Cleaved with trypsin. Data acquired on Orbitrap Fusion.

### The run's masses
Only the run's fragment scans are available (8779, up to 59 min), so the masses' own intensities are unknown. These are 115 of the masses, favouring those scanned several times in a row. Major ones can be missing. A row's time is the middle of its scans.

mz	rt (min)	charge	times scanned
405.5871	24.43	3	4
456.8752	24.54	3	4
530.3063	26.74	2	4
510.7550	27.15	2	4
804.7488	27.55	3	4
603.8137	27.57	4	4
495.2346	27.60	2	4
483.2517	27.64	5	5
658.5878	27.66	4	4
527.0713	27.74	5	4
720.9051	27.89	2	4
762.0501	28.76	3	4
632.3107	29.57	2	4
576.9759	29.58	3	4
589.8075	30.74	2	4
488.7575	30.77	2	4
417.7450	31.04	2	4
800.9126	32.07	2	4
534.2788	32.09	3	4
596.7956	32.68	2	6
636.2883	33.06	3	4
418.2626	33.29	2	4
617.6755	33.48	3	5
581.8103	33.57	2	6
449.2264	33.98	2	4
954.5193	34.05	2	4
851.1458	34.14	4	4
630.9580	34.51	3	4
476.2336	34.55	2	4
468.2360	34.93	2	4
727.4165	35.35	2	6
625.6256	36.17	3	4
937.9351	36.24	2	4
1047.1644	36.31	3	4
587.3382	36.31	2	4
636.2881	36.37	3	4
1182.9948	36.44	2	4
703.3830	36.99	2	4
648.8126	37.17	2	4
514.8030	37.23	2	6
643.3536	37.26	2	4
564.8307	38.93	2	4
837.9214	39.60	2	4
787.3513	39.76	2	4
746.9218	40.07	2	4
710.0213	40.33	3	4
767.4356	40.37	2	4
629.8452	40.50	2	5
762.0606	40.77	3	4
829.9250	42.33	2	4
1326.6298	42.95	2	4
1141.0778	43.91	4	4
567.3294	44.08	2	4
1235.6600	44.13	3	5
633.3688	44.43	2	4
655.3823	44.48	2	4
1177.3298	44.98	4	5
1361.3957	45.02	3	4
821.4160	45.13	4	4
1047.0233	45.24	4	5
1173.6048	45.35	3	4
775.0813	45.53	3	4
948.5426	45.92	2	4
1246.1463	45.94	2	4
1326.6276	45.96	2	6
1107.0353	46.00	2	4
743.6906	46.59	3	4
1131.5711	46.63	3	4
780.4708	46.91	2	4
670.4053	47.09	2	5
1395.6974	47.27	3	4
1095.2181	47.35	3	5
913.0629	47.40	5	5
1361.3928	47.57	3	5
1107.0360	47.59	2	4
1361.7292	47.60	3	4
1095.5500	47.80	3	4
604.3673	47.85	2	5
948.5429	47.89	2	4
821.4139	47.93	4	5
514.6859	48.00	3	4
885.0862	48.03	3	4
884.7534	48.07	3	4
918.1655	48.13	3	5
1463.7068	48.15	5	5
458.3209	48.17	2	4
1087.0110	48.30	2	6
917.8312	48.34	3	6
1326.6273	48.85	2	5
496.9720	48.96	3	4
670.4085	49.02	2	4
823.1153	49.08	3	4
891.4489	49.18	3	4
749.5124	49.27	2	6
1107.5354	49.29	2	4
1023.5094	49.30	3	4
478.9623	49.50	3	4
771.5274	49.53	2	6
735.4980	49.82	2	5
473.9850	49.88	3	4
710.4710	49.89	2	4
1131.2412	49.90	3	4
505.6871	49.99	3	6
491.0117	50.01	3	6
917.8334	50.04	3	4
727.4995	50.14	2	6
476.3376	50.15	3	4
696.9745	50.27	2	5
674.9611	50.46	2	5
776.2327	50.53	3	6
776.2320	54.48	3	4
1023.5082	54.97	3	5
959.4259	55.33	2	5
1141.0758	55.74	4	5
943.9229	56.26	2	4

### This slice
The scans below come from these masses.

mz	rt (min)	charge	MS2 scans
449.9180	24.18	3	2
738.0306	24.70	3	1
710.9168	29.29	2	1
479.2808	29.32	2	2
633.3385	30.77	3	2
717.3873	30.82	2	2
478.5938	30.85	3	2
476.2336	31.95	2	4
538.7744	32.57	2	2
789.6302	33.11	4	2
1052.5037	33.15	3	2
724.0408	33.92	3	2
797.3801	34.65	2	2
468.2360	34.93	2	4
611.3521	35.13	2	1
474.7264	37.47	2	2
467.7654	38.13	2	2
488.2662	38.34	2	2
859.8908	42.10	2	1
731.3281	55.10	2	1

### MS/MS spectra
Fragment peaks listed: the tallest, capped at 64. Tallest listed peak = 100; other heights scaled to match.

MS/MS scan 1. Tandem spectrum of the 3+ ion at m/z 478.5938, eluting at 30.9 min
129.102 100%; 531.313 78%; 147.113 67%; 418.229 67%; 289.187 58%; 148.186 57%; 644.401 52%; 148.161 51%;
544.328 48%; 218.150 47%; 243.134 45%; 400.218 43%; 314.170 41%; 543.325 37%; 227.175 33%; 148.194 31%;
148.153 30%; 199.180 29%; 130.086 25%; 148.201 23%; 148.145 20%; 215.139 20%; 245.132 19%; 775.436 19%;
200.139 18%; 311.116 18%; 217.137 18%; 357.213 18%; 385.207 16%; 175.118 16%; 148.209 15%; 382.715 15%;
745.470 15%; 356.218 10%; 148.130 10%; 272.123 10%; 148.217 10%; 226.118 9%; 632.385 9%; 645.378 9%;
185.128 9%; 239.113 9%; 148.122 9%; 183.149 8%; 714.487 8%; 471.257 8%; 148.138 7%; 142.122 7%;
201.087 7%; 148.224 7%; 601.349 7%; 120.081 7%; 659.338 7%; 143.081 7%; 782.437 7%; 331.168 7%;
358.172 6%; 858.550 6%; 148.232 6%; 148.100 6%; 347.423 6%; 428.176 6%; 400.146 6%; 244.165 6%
First choice: LKDNSTMLIEAAK
Confidence: very strong, 99%
Fragment assignments: {"147.113": "y1", "218.150": "y2", "289.187": "y3", "418.229": "y4", "531.313": "y5", "644.401": "y6", "775.436": "y7", "357.213": "b3", "471.257": "b4", "659.338": "b6", "129.102": "y1-H2O", "130.086": "y1-NH3", "200.139": "y2-H2O", "400.218": "y4-H2O", "272.123": "internal EAA", "314.170": "internal IEA", "356.218": "internal LIE", "358.172": "internal KDN", "385.207": "internal IEAA"}

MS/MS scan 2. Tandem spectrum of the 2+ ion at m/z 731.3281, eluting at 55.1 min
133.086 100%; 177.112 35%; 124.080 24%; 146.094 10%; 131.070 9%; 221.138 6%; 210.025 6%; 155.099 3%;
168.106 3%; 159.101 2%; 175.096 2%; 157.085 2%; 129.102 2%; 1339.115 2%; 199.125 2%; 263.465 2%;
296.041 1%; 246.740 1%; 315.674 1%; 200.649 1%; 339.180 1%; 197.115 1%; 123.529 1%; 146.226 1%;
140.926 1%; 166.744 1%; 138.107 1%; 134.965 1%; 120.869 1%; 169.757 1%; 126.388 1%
First choice: unassigned

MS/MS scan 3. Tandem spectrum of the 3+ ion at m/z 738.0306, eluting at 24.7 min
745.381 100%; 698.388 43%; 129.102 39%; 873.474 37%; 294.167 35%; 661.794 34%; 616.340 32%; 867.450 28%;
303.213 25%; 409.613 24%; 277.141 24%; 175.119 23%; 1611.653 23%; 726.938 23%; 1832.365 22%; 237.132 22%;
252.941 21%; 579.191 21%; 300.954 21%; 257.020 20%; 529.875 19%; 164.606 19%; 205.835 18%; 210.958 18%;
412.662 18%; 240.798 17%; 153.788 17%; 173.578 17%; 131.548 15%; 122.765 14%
First choice: HRPITFDNDNEKESPEKR
Confidence: strong, 90%
Fragment assignments: {"175.119": "y1", "303.213": "y2", "616.340": "y5", "745.381": "y6", "873.474": "y7", "294.167": "b2", "867.450": "b7", "277.141": "b2-NH3", "661.794": "b11-NH3(2+)"}

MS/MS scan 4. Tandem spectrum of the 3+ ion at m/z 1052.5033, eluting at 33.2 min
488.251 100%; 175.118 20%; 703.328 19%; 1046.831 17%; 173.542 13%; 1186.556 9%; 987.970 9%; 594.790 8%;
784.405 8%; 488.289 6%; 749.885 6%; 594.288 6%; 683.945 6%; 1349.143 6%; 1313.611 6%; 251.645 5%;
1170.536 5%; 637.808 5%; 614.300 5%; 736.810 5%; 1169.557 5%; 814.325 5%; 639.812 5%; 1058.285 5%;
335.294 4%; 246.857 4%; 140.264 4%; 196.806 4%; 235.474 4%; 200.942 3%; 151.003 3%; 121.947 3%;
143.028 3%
First choice: VGGTGAAGGRPGNEPMLVEMSPDGSSLENGRR
Confidence: strong, 90%
Fragment assignments: {"175.118": "y1", "251.645": "y4(2+)", "488.251": "y9(2+)", "594.288": "y11(2+)", "637.808": "y12(2+)", "703.328": "y13(2+)", "987.970": "y18(2+)", "1186.556": "y22(2+)", "784.405": "b10", "639.812": "b15(2+)", "614.300": "y5-NH3", "1169.557": "y11-H2O", "1046.831": "p-NH3(3+)", "594.790": "y11(2+)+i"}

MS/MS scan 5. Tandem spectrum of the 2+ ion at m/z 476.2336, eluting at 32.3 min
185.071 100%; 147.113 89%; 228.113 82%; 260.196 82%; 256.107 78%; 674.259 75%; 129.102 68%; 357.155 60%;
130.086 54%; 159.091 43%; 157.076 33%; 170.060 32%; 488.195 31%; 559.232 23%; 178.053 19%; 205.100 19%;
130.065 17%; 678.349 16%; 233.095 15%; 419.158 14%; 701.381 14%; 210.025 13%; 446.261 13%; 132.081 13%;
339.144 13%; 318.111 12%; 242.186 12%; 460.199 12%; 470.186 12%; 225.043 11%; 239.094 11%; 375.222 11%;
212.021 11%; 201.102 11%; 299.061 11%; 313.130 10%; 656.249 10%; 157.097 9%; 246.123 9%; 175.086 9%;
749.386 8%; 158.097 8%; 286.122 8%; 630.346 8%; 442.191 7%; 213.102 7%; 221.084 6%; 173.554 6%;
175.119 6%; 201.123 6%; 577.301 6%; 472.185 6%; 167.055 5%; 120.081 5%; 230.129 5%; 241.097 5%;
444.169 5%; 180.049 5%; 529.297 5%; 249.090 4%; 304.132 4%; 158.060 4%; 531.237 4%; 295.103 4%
First choice: W[Oxidation]ATMADLK
Confidence: strong, 90%
Other contenders: WATM[Oxidation]ADLK - very weak, 5%
Fragment assignments for the first candidate: {"147.113": "y1", "260.196": "y2", "375.222": "y3", "446.261": "y4", "577.301": "y5", "678.349": "y6", "749.386": "y7", "129.102": "y1-H2O", "130.086": "y1-NH3", "242.186": "y2-H2O", "256.107": "b2-H2O", "357.155": "b3-H2O", "488.195": "b4-H2O", "559.232": "b5-H2O", "674.259": "b6-H2O", "175.086": "a1", "246.123": "a2", "205.100": "internal TM-CO", "233.095": "internal TM", "286.122": "internal ATM-H2O", "304.132": "internal ATM", "318.111": "internal MAD", "419.158": "internal TMAD", "159.091": "immonium W"}

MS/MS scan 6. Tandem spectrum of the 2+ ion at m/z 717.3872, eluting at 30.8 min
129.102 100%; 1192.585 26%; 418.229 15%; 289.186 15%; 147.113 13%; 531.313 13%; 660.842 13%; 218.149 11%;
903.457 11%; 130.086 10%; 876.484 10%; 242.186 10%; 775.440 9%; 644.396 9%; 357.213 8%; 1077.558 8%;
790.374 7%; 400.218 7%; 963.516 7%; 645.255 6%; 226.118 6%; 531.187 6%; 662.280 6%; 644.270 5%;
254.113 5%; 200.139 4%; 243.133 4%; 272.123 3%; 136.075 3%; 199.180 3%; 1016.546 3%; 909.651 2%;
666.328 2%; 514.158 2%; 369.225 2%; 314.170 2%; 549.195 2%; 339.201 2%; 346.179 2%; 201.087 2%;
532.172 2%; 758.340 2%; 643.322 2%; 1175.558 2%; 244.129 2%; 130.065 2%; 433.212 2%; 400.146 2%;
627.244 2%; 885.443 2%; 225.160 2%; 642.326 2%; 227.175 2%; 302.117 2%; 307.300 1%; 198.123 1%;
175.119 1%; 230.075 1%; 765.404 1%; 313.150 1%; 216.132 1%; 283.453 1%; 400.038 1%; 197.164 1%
Same neutral mass as scan 1, at another charge and at about the same time. The peaks in common include scan 1's b3, y1, y2, y3, y4, y5, y6 and y7.
First choice: LKDNSTMLIEAAK
Confidence: very strong, 99%
Fragment assignments: {"147.113": "y1", "218.149": "y2", "289.186": "y3", "418.229": "y4", "531.313": "y5", "644.396": "y6", "775.440": "y7", "876.484": "y8", "963.516": "y9", "1077.558": "y10", "1192.585": "y11", "660.842": "y12(2+)", "242.186": "b2", "357.213": "b3", "790.374": "b7", "903.457": "b8", "1016.546": "b9", "129.102": "y1-H2O", "130.086": "y1-NH3", "200.139": "y2-H2O", "400.218": "y4-H2O", "1175.558": "y11-NH3", "225.160": "b2-NH3", "339.201": "b3-H2O", "885.443": "b8-H2O", "199.180": "internal LI-CO", "201.087": "internal EA", "216.132": "internal KD-CO", "227.175": "internal LI", "230.075": "internal DN", "243.133": "internal IE", "244.129": "internal KD", "254.113": "internal EAA-H2O", "272.123": "internal EAA", "314.170": "internal IEA", "346.179": "internal TML", "433.212": "internal STML"}

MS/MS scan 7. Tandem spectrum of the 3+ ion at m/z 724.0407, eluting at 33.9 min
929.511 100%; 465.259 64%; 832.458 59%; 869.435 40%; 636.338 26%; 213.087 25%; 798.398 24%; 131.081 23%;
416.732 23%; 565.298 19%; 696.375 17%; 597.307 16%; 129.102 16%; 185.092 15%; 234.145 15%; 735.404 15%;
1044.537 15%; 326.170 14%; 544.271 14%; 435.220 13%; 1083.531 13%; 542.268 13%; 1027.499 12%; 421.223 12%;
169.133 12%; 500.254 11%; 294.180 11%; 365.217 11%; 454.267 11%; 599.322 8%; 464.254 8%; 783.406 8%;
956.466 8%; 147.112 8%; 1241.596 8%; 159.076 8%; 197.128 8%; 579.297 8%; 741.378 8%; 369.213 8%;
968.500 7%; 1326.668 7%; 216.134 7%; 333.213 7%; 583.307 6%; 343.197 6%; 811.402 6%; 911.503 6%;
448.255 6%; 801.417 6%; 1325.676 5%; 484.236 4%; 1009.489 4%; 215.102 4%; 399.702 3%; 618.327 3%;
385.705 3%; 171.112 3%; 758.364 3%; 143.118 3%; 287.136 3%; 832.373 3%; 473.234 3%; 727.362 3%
First choice: no reliable match

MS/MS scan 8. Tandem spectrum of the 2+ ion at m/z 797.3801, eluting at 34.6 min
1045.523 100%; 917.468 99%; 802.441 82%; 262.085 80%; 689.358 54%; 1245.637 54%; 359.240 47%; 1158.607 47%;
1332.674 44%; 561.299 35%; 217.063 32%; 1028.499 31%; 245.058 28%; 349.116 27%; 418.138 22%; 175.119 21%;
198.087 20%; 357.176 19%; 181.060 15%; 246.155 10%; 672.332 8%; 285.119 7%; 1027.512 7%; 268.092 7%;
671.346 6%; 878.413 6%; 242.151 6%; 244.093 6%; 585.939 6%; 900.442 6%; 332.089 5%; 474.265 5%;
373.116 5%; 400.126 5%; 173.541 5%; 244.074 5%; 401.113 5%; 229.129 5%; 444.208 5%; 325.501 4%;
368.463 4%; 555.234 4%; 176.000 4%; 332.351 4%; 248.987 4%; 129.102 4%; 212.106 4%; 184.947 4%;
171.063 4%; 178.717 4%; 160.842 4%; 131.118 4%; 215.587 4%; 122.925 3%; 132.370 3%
First choice: M[Oxidation]NSSLQDIQSDIAR
Confidence: very strong, 99%
Fragment assignments: {"175.119": "y1", "246.155": "y2", "359.240": "y3", "474.265": "y4", "561.299": "y5", "689.358": "y6", "802.441": "y7", "917.468": "y8", "1045.523": "y9", "1158.607": "y10", "1245.637": "y11", "1332.674": "y12", "262.085": "b2", "349.116": "b3", "229.129": "y2-NH3", "671.346": "y6-H2O", "672.332": "y6-NH3", "900.442": "y8-NH3", "1027.512": "y9-H2O", "1028.499": "y9-NH3", "198.087": "b2-CH4SO", "244.074": "b2-H2O", "245.058": "b2-NH3", "285.119": "b3-CH4SO", "332.089": "b3-NH3", "418.138": "b4-H2O", "242.151": "internal LQ", "244.093": "internal QD", "357.176": "internal LQD", "444.208": "internal SLQD"}

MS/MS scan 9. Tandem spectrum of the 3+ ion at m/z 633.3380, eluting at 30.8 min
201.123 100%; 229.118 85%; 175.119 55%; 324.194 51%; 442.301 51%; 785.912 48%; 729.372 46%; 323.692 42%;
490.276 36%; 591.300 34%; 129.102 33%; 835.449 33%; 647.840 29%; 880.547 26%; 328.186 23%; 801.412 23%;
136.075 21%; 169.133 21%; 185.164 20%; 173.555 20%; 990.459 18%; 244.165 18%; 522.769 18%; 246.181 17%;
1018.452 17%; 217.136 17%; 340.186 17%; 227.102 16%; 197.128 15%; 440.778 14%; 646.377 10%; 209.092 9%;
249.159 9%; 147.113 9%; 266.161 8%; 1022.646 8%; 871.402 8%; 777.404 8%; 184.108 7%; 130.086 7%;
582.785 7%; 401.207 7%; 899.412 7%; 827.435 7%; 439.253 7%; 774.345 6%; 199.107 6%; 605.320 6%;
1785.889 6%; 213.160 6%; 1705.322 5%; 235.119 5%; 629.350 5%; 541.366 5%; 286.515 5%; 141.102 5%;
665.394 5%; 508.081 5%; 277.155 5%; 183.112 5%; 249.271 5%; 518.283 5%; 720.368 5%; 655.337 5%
First choice: DLVLYLHKDEHGFRR
Confidence: very strong, 99%
Fragment assignments: {"175.119": "y1", "801.412": "y6", "401.207": "y6(2+)", "522.769": "y8(2+)", "591.300": "y9(2+)", "647.840": "y10(2+)", "729.372": "y11(2+)", "785.912": "y12(2+)", "835.449": "y13(2+)", "229.118": "b2", "328.186": "b3", "518.283": "y4-NH3", "655.337": "y5-NH3", "899.412": "y7-NH3", "582.785": "y9-NH3(2+)", "720.368": "y11-H2O(2+)", "777.404": "y12-NH3(2+)", "201.123": "a2", "185.164": "internal LV-CO", "213.160": "internal LV", "249.159": "internal LY-CO", "266.161": "internal HK", "277.155": "internal LY", "136.075": "immonium Y"}

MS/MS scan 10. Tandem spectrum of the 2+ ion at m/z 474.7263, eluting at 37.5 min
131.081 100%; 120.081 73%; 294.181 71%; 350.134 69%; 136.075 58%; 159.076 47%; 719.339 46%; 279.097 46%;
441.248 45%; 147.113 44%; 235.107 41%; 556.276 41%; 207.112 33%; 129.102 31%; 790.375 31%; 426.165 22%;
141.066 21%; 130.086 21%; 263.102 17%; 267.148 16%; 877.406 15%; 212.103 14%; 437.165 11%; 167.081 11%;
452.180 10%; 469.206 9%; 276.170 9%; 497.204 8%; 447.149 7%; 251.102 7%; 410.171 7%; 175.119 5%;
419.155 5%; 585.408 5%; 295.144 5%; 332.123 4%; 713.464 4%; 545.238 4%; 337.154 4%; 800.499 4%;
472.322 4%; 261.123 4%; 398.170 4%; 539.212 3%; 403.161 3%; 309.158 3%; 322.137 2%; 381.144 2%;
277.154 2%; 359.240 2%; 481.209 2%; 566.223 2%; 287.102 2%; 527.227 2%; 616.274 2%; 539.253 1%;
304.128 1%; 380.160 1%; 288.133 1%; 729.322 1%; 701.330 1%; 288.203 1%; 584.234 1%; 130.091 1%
First choice: ASAYDFFK
Confidence: very strong, 99%
Fragment assignments: {"147.113": "y1", "294.181": "y2", "441.248": "y3", "556.276": "y4", "719.339": "y5", "790.375": "y6", "877.406": "y7", "159.076": "b2", "129.102": "y1-H2O", "130.086": "y1-NH3", "276.170": "y2-H2O", "277.154": "y2-NH3", "539.253": "y4-NH3", "701.330": "y5-H2O", "141.066": "b2-H2O", "212.103": "b3-H2O", "131.081": "a2", "207.112": "internal AY-CO", "235.107": "internal AY", "251.102": "internal YD-CO", "263.102": "internal DF", "267.148": "internal FF-CO", "279.097": "internal YD", "295.144": "internal FF", "304.128": "internal SAY-H2O", "322.137": "internal SAY", "350.134": "internal AYD", "410.171": "internal DFF", "426.165": "internal YDF", "437.165": "internal SAYD", "497.204": "internal AYDF", "120.081": "immonium F", "136.075": "immonium Y"}

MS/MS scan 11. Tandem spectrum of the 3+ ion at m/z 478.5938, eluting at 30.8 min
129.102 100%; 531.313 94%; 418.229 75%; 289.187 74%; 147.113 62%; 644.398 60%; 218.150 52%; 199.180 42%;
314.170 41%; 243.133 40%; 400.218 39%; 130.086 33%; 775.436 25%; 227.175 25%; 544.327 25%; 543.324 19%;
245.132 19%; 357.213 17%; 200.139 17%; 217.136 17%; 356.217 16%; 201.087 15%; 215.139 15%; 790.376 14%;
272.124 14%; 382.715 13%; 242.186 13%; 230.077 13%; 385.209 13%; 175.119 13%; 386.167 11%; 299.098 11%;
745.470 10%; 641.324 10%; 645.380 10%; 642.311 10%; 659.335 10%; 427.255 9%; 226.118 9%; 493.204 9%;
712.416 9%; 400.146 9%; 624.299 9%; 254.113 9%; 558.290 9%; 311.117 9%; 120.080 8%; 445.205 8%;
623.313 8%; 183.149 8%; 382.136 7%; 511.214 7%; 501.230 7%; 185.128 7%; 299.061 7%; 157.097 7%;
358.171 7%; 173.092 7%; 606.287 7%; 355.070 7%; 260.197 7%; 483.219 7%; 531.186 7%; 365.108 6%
The same precursor as scan 1 and at about the same time. The peaks in common include scan 1's b6, y1, y2, y3, y4, y5, y6 and y7.
First choice: LKDNSTMLIEAAK
Confidence: very strong, 99%
Fragment assignments: {"147.113": "y1", "218.150": "y2", "289.187": "y3", "418.229": "y4", "531.313": "y5", "644.398": "y6", "775.436": "y7", "242.186": "b2", "357.213": "b3", "558.290": "b5", "659.335": "b6", "790.376": "b7", "129.102": "y1-H2O", "130.086": "y1-NH3", "200.139": "y2-H2O", "400.218": "y4-H2O", "641.324": "b6-H2O", "642.311": "b6-NH3", "173.092": "internal EA-CO", "199.180": "internal LI-CO", "201.087": "internal EA", "215.139": "internal IE-CO", "217.136": "internal ML-CO", "227.175": "internal LI", "230.077": "internal DN", "243.133": "internal IE", "245.132": "internal ML", "254.113": "internal EAA-H2O", "272.124": "internal EAA", "314.170": "internal IEA", "356.217": "internal LIE", "358.171": "internal KDN", "385.209": "internal IEAA", "427.255": "internal LIEA", "445.205": "internal KDNS"}

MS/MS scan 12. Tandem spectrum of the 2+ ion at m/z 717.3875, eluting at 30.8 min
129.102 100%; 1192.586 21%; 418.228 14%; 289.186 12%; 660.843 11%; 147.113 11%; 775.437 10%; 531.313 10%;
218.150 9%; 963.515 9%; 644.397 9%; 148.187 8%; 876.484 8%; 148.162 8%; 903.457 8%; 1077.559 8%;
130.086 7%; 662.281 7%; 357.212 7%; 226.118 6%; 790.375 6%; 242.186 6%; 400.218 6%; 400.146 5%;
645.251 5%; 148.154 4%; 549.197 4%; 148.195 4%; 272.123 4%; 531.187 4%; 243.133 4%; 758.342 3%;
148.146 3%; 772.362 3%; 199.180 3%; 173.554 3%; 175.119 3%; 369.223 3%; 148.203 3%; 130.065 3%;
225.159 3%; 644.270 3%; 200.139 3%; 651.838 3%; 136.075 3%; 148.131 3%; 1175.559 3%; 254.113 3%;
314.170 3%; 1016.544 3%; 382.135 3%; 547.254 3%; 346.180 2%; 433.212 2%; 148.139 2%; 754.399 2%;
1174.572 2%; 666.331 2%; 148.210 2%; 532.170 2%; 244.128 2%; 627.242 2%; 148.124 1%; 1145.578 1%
Same precursor as scan 6 and at about the same time. Recurring here: scan 6's y5, y6, y7, y8, y9, y10, y11 and y12(2+).
First choice: LKDNSTMLIEAAK
Confidence: very strong, 99%
Fragment assignments: {"147.113": "y1", "218.150": "y2", "289.186": "y3", "418.228": "y4", "531.313": "y5", "644.397": "y6", "775.437": "y7", "876.484": "y8", "963.515": "y9", "1077.559": "y10", "1192.586": "y11", "660.843": "y12(2+)", "242.186": "b2", "357.212": "b3", "790.375": "b7", "903.457": "b8", "1016.544": "b9", "1145.578": "b10", "129.102": "y1-H2O", "130.086": "y1-NH3", "200.139": "y2-H2O", "400.218": "y4-H2O", "1174.572": "y11-H2O", "1175.559": "y11-NH3", "651.838": "y12-H2O(2+)", "225.159": "b2-NH3", "772.362": "b7-H2O", "243.133": "internal IE", "244.128": "internal KD", "254.113": "internal EAA-H2O", "272.123": "internal EAA", "314.170": "internal IEA", "346.180": "internal TML", "433.212": "internal STML"}

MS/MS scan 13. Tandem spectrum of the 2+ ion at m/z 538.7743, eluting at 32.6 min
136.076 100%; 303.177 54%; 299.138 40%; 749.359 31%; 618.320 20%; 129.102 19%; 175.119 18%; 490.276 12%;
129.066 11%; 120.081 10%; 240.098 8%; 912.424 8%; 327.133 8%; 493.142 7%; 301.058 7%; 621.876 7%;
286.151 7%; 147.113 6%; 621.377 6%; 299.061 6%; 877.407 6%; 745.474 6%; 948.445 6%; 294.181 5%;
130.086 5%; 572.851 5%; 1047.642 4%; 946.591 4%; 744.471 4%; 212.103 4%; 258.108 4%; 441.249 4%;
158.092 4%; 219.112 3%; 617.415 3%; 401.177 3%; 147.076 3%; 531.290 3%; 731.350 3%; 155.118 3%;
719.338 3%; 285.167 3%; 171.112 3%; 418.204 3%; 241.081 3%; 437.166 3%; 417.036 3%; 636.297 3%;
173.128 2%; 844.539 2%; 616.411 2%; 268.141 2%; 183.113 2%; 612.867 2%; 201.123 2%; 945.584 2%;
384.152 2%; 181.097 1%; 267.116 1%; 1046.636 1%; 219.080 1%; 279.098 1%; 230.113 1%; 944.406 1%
Compared with scan 10, this peptide measures about 128.10 Da heavier. The peaks in common include scan 10's y1, y2, y3, y5 and y7.
First choice: KASAYDFFK
Confidence: very strong, 99%
Fragment assignments: {"147.113": "y1", "294.181": "y2", "441.249": "y3", "719.338": "y5", "877.407": "y7", "948.445": "y8", "636.297": "b6", "129.102": "y1-H2O", "130.086": "y1-NH3", "183.113": "b2-NH3", "912.424": "b8-H2O", "212.103": "internal ASA-H2O", "230.113": "internal ASA", "437.166": "internal SAYD", "120.081": "immonium F", "136.076": "immonium Y"}

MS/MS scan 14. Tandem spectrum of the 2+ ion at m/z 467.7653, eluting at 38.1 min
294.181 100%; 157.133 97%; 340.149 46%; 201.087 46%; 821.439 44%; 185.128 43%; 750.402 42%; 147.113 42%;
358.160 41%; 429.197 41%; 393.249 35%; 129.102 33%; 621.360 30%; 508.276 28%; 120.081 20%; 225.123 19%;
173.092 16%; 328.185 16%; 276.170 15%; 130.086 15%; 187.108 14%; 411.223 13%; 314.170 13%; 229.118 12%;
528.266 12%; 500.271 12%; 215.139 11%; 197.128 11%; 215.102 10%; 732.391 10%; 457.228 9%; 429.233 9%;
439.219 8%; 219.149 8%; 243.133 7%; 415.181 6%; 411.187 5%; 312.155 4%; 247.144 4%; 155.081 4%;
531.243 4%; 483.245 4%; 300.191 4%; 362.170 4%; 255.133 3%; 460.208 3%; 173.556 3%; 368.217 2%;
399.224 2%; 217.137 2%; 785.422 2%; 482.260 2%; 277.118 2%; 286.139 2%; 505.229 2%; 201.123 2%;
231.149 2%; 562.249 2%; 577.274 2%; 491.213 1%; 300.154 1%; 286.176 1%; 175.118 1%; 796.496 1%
First choice: LAELDVFK
Confidence: very strong, 99%
Fragment assignments: {"147.113": "y1", "294.181": "y2", "393.249": "y3", "508.276": "y4", "621.360": "y5", "750.402": "y6", "821.439": "y7", "411.223": "y7(2+)", "185.128": "b2", "314.170": "b3", "129.102": "y1-H2O", "130.086": "y1-NH3", "276.170": "y2-H2O", "732.391": "y6-H2O", "157.133": "a2", "286.176": "a3", "173.092": "internal AE-CO", "187.108": "internal DV-CO", "201.087": "internal AE", "201.123": "internal LD-CO", "215.102": "internal DV", "215.139": "internal EL-CO", "219.149": "internal VF-CO", "225.123": "internal EL-H2O", "229.118": "internal LD", "243.133": "internal EL", "247.144": "internal VF", "328.185": "internal LDV", "340.149": "internal ELD-H2O", "358.160": "internal ELD", "362.170": "internal DVF", "429.197": "internal AELD", "457.228": "internal ELDV", "120.081": "immonium F"}

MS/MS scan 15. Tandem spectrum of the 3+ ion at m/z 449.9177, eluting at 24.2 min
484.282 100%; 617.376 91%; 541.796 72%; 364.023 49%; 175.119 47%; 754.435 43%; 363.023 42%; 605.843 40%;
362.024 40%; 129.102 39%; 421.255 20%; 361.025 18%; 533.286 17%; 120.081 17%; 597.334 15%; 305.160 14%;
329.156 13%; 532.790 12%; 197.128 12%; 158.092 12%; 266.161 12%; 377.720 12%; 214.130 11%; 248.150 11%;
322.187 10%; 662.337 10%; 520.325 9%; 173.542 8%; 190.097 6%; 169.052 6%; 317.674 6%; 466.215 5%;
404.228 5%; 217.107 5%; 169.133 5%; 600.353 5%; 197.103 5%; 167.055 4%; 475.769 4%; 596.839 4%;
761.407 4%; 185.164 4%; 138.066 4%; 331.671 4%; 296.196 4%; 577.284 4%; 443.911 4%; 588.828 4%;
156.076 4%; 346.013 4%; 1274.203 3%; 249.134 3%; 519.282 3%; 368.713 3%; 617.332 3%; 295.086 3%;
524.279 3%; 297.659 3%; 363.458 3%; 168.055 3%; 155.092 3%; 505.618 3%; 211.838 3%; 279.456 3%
First choice: HKN[Deamidated]GRHPVVFR
Confidence: very strong, 99%
Fragment assignments: {"175.119": "y1", "322.187": "y2", "421.255": "y3", "520.325": "y4", "617.376": "y5", "754.435": "y6", "377.720": "y6(2+)", "484.282": "y8(2+)", "541.796": "y9(2+)", "605.843": "y10(2+)", "266.161": "b2", "297.659": "b5(2+)", "158.092": "y1-NH3", "305.160": "y2-NH3", "404.228": "y3-NH3", "600.353": "y5-NH3", "475.769": "y8-NH3(2+)", "533.286": "y9-NH3(2+)", "597.334": "y10-NH3(2+)", "248.150": "b2-H2O", "249.134": "b2-NH3", "577.284": "b5-NH3", "443.911": "p-H2O(3+)", "169.133": "internal PV-CO", "197.128": "internal PV", "214.130": "internal GR", "296.196": "internal PVV", "329.156": "internal N[Deamidated]GR", "466.215": "internal N[Deamidated]GRH", "120.081": "immonium F"}

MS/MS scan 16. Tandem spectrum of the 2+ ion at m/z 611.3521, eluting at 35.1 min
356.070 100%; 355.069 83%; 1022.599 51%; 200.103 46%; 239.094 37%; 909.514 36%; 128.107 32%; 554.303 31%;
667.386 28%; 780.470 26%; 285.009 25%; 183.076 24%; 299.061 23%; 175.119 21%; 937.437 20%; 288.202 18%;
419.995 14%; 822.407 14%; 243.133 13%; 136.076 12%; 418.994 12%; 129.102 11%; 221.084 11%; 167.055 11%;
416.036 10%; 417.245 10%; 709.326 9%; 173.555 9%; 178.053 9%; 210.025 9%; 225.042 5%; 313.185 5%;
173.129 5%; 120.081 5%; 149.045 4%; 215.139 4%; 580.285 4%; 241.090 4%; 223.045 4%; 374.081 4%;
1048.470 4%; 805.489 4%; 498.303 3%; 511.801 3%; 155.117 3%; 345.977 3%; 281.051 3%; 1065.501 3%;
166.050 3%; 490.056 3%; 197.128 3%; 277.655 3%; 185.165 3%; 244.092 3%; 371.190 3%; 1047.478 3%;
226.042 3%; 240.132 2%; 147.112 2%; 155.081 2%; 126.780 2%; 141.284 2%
First choice: AQLELLHELR
Confidence: very strong, 99%
Fragment assignments: {"175.119": "y1", "288.202": "y2", "417.245": "y3", "554.303": "y4", "667.386": "y5", "780.470": "y6", "909.514": "y7", "1022.599": "y8", "511.801": "y8(2+)", "200.103": "b2", "313.185": "b3", "183.076": "b2-NH3", "371.190": "internal QLE"}

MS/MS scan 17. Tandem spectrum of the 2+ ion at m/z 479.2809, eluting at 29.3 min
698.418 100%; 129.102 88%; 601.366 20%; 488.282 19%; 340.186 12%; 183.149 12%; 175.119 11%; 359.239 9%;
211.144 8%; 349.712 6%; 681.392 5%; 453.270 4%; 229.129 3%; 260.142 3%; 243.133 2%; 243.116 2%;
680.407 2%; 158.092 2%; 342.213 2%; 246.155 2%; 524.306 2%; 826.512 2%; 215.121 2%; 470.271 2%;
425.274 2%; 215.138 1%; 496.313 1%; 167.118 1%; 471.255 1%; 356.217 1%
First choice: MKPLELAR
Confidence: very strong, 99%
Fragment assignments: {"175.119": "y1", "246.155": "y2", "359.239": "y3", "488.282": "y4", "601.366": "y5", "698.418": "y6", "349.712": "y6(2+)", "826.512": "y7", "260.142": "b2", "158.092": "y1-NH3", "229.129": "y2-NH3", "342.213": "y3-NH3", "470.271": "y4-H2O", "471.255": "y4-NH3", "680.407": "y6-H2O", "681.392": "y6-NH3", "243.116": "b2-NH3", "183.149": "internal PL-CO", "211.144": "internal PL", "215.138": "internal LE-CO", "243.133": "internal LE", "340.186": "internal PLE", "356.217": "internal LEL", "453.270": "internal PLEL", "524.306": "internal PLELA"}

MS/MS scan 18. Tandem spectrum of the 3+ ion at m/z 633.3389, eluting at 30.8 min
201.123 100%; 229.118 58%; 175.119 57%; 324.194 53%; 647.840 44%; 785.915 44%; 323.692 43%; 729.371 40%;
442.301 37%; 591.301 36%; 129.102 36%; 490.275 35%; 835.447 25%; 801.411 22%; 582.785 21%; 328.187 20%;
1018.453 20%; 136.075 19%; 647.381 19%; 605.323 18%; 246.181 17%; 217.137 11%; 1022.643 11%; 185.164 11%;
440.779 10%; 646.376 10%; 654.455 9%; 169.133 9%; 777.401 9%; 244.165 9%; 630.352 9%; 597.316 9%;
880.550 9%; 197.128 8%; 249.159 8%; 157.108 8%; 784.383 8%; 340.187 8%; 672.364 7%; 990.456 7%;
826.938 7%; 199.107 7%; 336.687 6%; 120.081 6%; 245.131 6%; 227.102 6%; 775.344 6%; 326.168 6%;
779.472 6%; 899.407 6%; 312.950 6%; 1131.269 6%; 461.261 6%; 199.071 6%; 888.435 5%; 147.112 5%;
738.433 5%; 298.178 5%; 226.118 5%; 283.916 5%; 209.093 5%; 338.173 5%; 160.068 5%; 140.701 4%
The same precursor as scan 9 and at about the same time. The peaks in common include scan 9's b3, y1, y6, y9(2+), y10(2+), y11(2+), y12(2+) and y13(2+).
First choice: DLVLYLHKDEHGFRR
Confidence: very strong, 99%
Fragment assignments: {"175.119": "y1", "672.364": "y5", "336.687": "y5(2+)", "801.411": "y6", "591.301": "y9(2+)", "647.840": "y10(2+)", "729.371": "y11(2+)", "785.915": "y12(2+)", "835.447": "y13(2+)", "229.118": "b2", "328.187": "b3", "157.108": "y1-H2O", "461.261": "y3-NH3", "899.407": "y7-NH3", "582.785": "y9-NH3(2+)", "777.401": "y12-NH3(2+)", "826.938": "y13-NH3(2+)", "201.123": "a2", "120.081": "immonium F", "136.075": "immonium Y"}

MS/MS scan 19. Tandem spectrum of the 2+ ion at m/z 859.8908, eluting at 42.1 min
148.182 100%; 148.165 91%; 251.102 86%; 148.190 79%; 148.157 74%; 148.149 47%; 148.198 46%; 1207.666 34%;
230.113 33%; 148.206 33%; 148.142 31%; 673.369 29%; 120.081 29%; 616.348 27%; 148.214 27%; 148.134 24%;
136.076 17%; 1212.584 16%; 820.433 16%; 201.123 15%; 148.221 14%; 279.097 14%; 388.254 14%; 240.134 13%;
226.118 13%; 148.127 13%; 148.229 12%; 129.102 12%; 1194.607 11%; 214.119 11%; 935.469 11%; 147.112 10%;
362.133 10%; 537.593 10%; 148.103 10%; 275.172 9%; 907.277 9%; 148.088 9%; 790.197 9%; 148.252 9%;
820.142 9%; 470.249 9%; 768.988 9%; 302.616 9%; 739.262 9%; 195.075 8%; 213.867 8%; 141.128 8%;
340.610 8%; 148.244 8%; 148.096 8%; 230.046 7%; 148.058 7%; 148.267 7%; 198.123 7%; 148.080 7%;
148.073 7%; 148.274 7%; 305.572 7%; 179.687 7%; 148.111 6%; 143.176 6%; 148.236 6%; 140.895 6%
First choice: DYTQFEDFGPMLQK
Confidence: very strong, 99%
Fragment assignments: {"147.112": "y1", "275.172": "y2", "388.254": "y3", "616.348": "y5", "673.369": "y6", "820.433": "y7", "935.469": "y8", "279.097": "b2", "129.102": "y1-H2O", "362.133": "b3-H2O", "251.102": "a2", "120.081": "immonium F", "136.076": "immonium Y"}

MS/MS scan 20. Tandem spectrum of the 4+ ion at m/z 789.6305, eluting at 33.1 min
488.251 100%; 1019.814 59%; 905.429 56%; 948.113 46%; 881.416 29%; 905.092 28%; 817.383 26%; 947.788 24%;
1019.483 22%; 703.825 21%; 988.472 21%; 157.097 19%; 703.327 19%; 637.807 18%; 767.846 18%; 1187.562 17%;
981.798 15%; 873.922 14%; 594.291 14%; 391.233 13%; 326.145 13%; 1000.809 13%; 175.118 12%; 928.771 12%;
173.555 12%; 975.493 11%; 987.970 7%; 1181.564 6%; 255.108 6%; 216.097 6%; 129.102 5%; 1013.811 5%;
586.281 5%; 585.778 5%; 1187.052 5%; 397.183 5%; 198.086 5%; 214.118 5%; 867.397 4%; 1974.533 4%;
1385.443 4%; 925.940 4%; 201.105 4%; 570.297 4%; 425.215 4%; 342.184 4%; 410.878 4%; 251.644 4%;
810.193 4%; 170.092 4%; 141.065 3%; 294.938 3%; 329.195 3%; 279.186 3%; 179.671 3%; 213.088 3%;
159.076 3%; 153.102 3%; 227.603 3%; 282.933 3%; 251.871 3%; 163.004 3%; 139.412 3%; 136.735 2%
Same neutral mass as scan 4, in a different charge state and at about the same time. Shared peaks include scan 4's y1, y4(2+), y9(2+), y11(2+), y12(2+), y13(2+) and y18(2+).
First choice: VGGTGAAGGRPGNEPMLVEMSPDGSSLENGRR
Confidence: very strong, 99%
Fragment assignments: {"175.118": "y1", "251.644": "y4(2+)", "975.493": "y9", "488.251": "y9(2+)", "594.291": "y11(2+)", "637.807": "y12(2+)", "703.327": "y13(2+)", "767.846": "y14(2+)", "817.383": "y15(2+)", "873.922": "y16(2+)", "987.970": "y18(2+)", "881.416": "y25(3+)", "905.092": "y26(3+)", "928.771": "y27(3+)", "947.788": "y28(3+)", "1019.483": "y31(3+)", "157.097": "b2", "214.118": "b3", "1181.564": "b14", "585.778": "y11-NH3(2+)", "425.215": "b6-H2O", "129.102": "a2", "141.065": "internal GT-H2O", "159.076": "internal GT", "198.086": "internal GGT-H2O", "213.088": "internal PD", "216.097": "internal GGT", "342.184": "internal PML", "570.297": "internal PMLVE", "586.281": "y11-NH3(2+)+i", "703.825": "y13(2+)+i", "905.429": "y26(3+)+i", "1019.814": "y31(3+)+i"}

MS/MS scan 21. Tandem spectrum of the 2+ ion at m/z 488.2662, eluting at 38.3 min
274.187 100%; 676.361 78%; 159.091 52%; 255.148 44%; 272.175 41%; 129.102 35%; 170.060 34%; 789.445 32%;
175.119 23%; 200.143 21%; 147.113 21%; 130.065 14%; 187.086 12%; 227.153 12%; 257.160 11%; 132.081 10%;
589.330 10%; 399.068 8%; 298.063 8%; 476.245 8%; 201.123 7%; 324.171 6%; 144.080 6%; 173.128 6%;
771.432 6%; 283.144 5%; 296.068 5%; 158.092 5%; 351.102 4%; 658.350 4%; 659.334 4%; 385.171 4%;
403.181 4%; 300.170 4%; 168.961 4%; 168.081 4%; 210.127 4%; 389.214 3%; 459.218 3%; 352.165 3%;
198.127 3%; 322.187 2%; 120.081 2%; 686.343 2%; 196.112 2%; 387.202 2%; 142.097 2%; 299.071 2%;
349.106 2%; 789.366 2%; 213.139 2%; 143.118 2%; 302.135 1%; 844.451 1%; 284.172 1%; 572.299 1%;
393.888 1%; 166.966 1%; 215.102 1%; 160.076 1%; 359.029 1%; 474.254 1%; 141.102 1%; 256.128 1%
First choice: WLSLSDVR
Confidence: very strong, 99%
Fragment assignments: {"175.119": "y1", "274.187": "y2", "389.214": "y3", "476.245": "y4", "589.330": "y5", "676.361": "y6", "789.445": "y7", "300.170": "b2", "387.202": "b3", "158.092": "y1-NH3", "257.160": "y2-NH3", "459.218": "y4-NH3", "572.299": "y5-NH3", "658.350": "y6-H2O", "659.334": "y6-NH3", "771.432": "y7-H2O", "272.175": "a2", "173.128": "internal LS-CO", "201.123": "internal LS", "215.102": "internal DV", "302.135": "internal SDV", "403.181": "internal SLSD", "159.091": "immonium W"}

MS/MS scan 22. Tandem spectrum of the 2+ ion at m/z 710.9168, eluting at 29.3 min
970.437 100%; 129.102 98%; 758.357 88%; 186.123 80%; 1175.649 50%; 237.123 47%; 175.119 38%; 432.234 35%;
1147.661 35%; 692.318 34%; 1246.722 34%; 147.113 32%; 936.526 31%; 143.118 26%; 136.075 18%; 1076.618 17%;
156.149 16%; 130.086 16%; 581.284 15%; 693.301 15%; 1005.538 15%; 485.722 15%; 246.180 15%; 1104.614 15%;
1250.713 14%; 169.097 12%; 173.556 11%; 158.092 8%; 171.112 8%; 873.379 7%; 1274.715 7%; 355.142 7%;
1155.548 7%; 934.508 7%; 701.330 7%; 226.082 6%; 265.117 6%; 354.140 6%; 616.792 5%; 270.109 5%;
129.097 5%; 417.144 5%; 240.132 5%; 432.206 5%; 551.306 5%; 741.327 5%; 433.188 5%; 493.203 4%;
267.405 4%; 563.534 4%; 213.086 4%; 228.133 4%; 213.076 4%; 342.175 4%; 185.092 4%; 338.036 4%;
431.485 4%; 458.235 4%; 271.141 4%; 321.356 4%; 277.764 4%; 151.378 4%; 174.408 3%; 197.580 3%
First choice: AVGNVLRPEPAAVK
Confidence: very strong, 98%
Fragment assignments: {"147.113": "y1", "246.180": "y2", "1250.713": "y12", "171.112": "b2", "228.133": "b3", "342.175": "b4", "936.526": "b9", "1104.614": "b11", "1175.649": "b12", "1274.715": "b13", "129.102": "y1-H2O", "130.086": "y1-NH3", "143.118": "a2", "1076.618": "a11", "1147.661": "a12", "1246.722": "a13"}

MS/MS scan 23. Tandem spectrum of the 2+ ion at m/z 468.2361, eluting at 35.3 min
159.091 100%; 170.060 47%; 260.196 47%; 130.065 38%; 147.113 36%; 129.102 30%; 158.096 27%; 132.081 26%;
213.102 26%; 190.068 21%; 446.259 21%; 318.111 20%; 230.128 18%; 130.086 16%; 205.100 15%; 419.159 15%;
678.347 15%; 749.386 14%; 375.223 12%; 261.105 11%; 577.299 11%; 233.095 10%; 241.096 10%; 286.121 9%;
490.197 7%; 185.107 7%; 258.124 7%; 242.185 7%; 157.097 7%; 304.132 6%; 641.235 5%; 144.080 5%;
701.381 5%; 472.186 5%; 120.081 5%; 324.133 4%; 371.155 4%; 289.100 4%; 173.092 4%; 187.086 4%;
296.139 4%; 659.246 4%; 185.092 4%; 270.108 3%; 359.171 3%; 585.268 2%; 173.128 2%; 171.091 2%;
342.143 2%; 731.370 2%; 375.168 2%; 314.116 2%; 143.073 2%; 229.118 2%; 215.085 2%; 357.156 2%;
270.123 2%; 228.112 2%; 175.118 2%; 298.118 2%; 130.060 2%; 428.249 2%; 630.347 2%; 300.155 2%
Compared with scan 5, the neutral mass is about 16.00 Da lighter. Shared peaks include that scan's y1, y2, y3, y4, y5, y6 and y7.
First choice: WATMADLK
Confidence: very strong, 99%
Fragment assignments: {"147.113": "y1", "260.196": "y2", "375.223": "y3", "446.259": "y4", "577.299": "y5", "678.347": "y6", "749.386": "y7", "258.124": "b2", "359.171": "b3", "129.102": "y1-H2O", "130.086": "y1-NH3", "242.185": "y2-H2O", "428.249": "y4-H2O", "731.370": "y7-H2O", "230.128": "a2", "173.092": "internal AT", "205.100": "internal TM-CO", "215.085": "internal TM-H2O", "229.118": "internal DL", "233.095": "internal TM", "286.121": "internal ATM-H2O", "300.155": "internal ADL", "304.132": "internal ATM", "318.111": "internal MAD", "375.168": "internal ATMA", "419.159": "internal TMAD", "159.091": "immonium W"}

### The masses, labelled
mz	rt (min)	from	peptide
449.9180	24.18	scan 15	HKN[Deamidated]GRHPVVFR
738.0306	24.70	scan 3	HRPITFDNDNEKESPEKR
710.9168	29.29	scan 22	AVGNVLRPEPAAVK
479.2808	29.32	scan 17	MKPLELAR
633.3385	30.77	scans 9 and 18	DLVLYLHKDEHGFRR
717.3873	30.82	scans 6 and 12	LKDNSTMLIEAAK
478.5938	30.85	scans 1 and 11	LKDNSTMLIEAAK
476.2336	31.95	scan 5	W[Oxidation]ATMADLK (site uncertain)
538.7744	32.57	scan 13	KASAYDFFK
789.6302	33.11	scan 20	VGGTGAAGGRPGNEPMLVEMSPDGSSLENGRR
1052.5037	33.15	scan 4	VGGTGAAGGRPGNEPMLVEMSPDGSSLENGRR
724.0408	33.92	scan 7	no label
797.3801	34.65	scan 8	M[Oxidation]NSSLQDIQSDIAR
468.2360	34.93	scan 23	WATMADLK
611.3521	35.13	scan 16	AQLELLHELR
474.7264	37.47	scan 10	ASAYDFFK
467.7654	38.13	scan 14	LAELDVFK
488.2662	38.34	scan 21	WLSLSDVR
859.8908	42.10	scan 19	DYTQFEDFGPMLQK
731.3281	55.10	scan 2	no label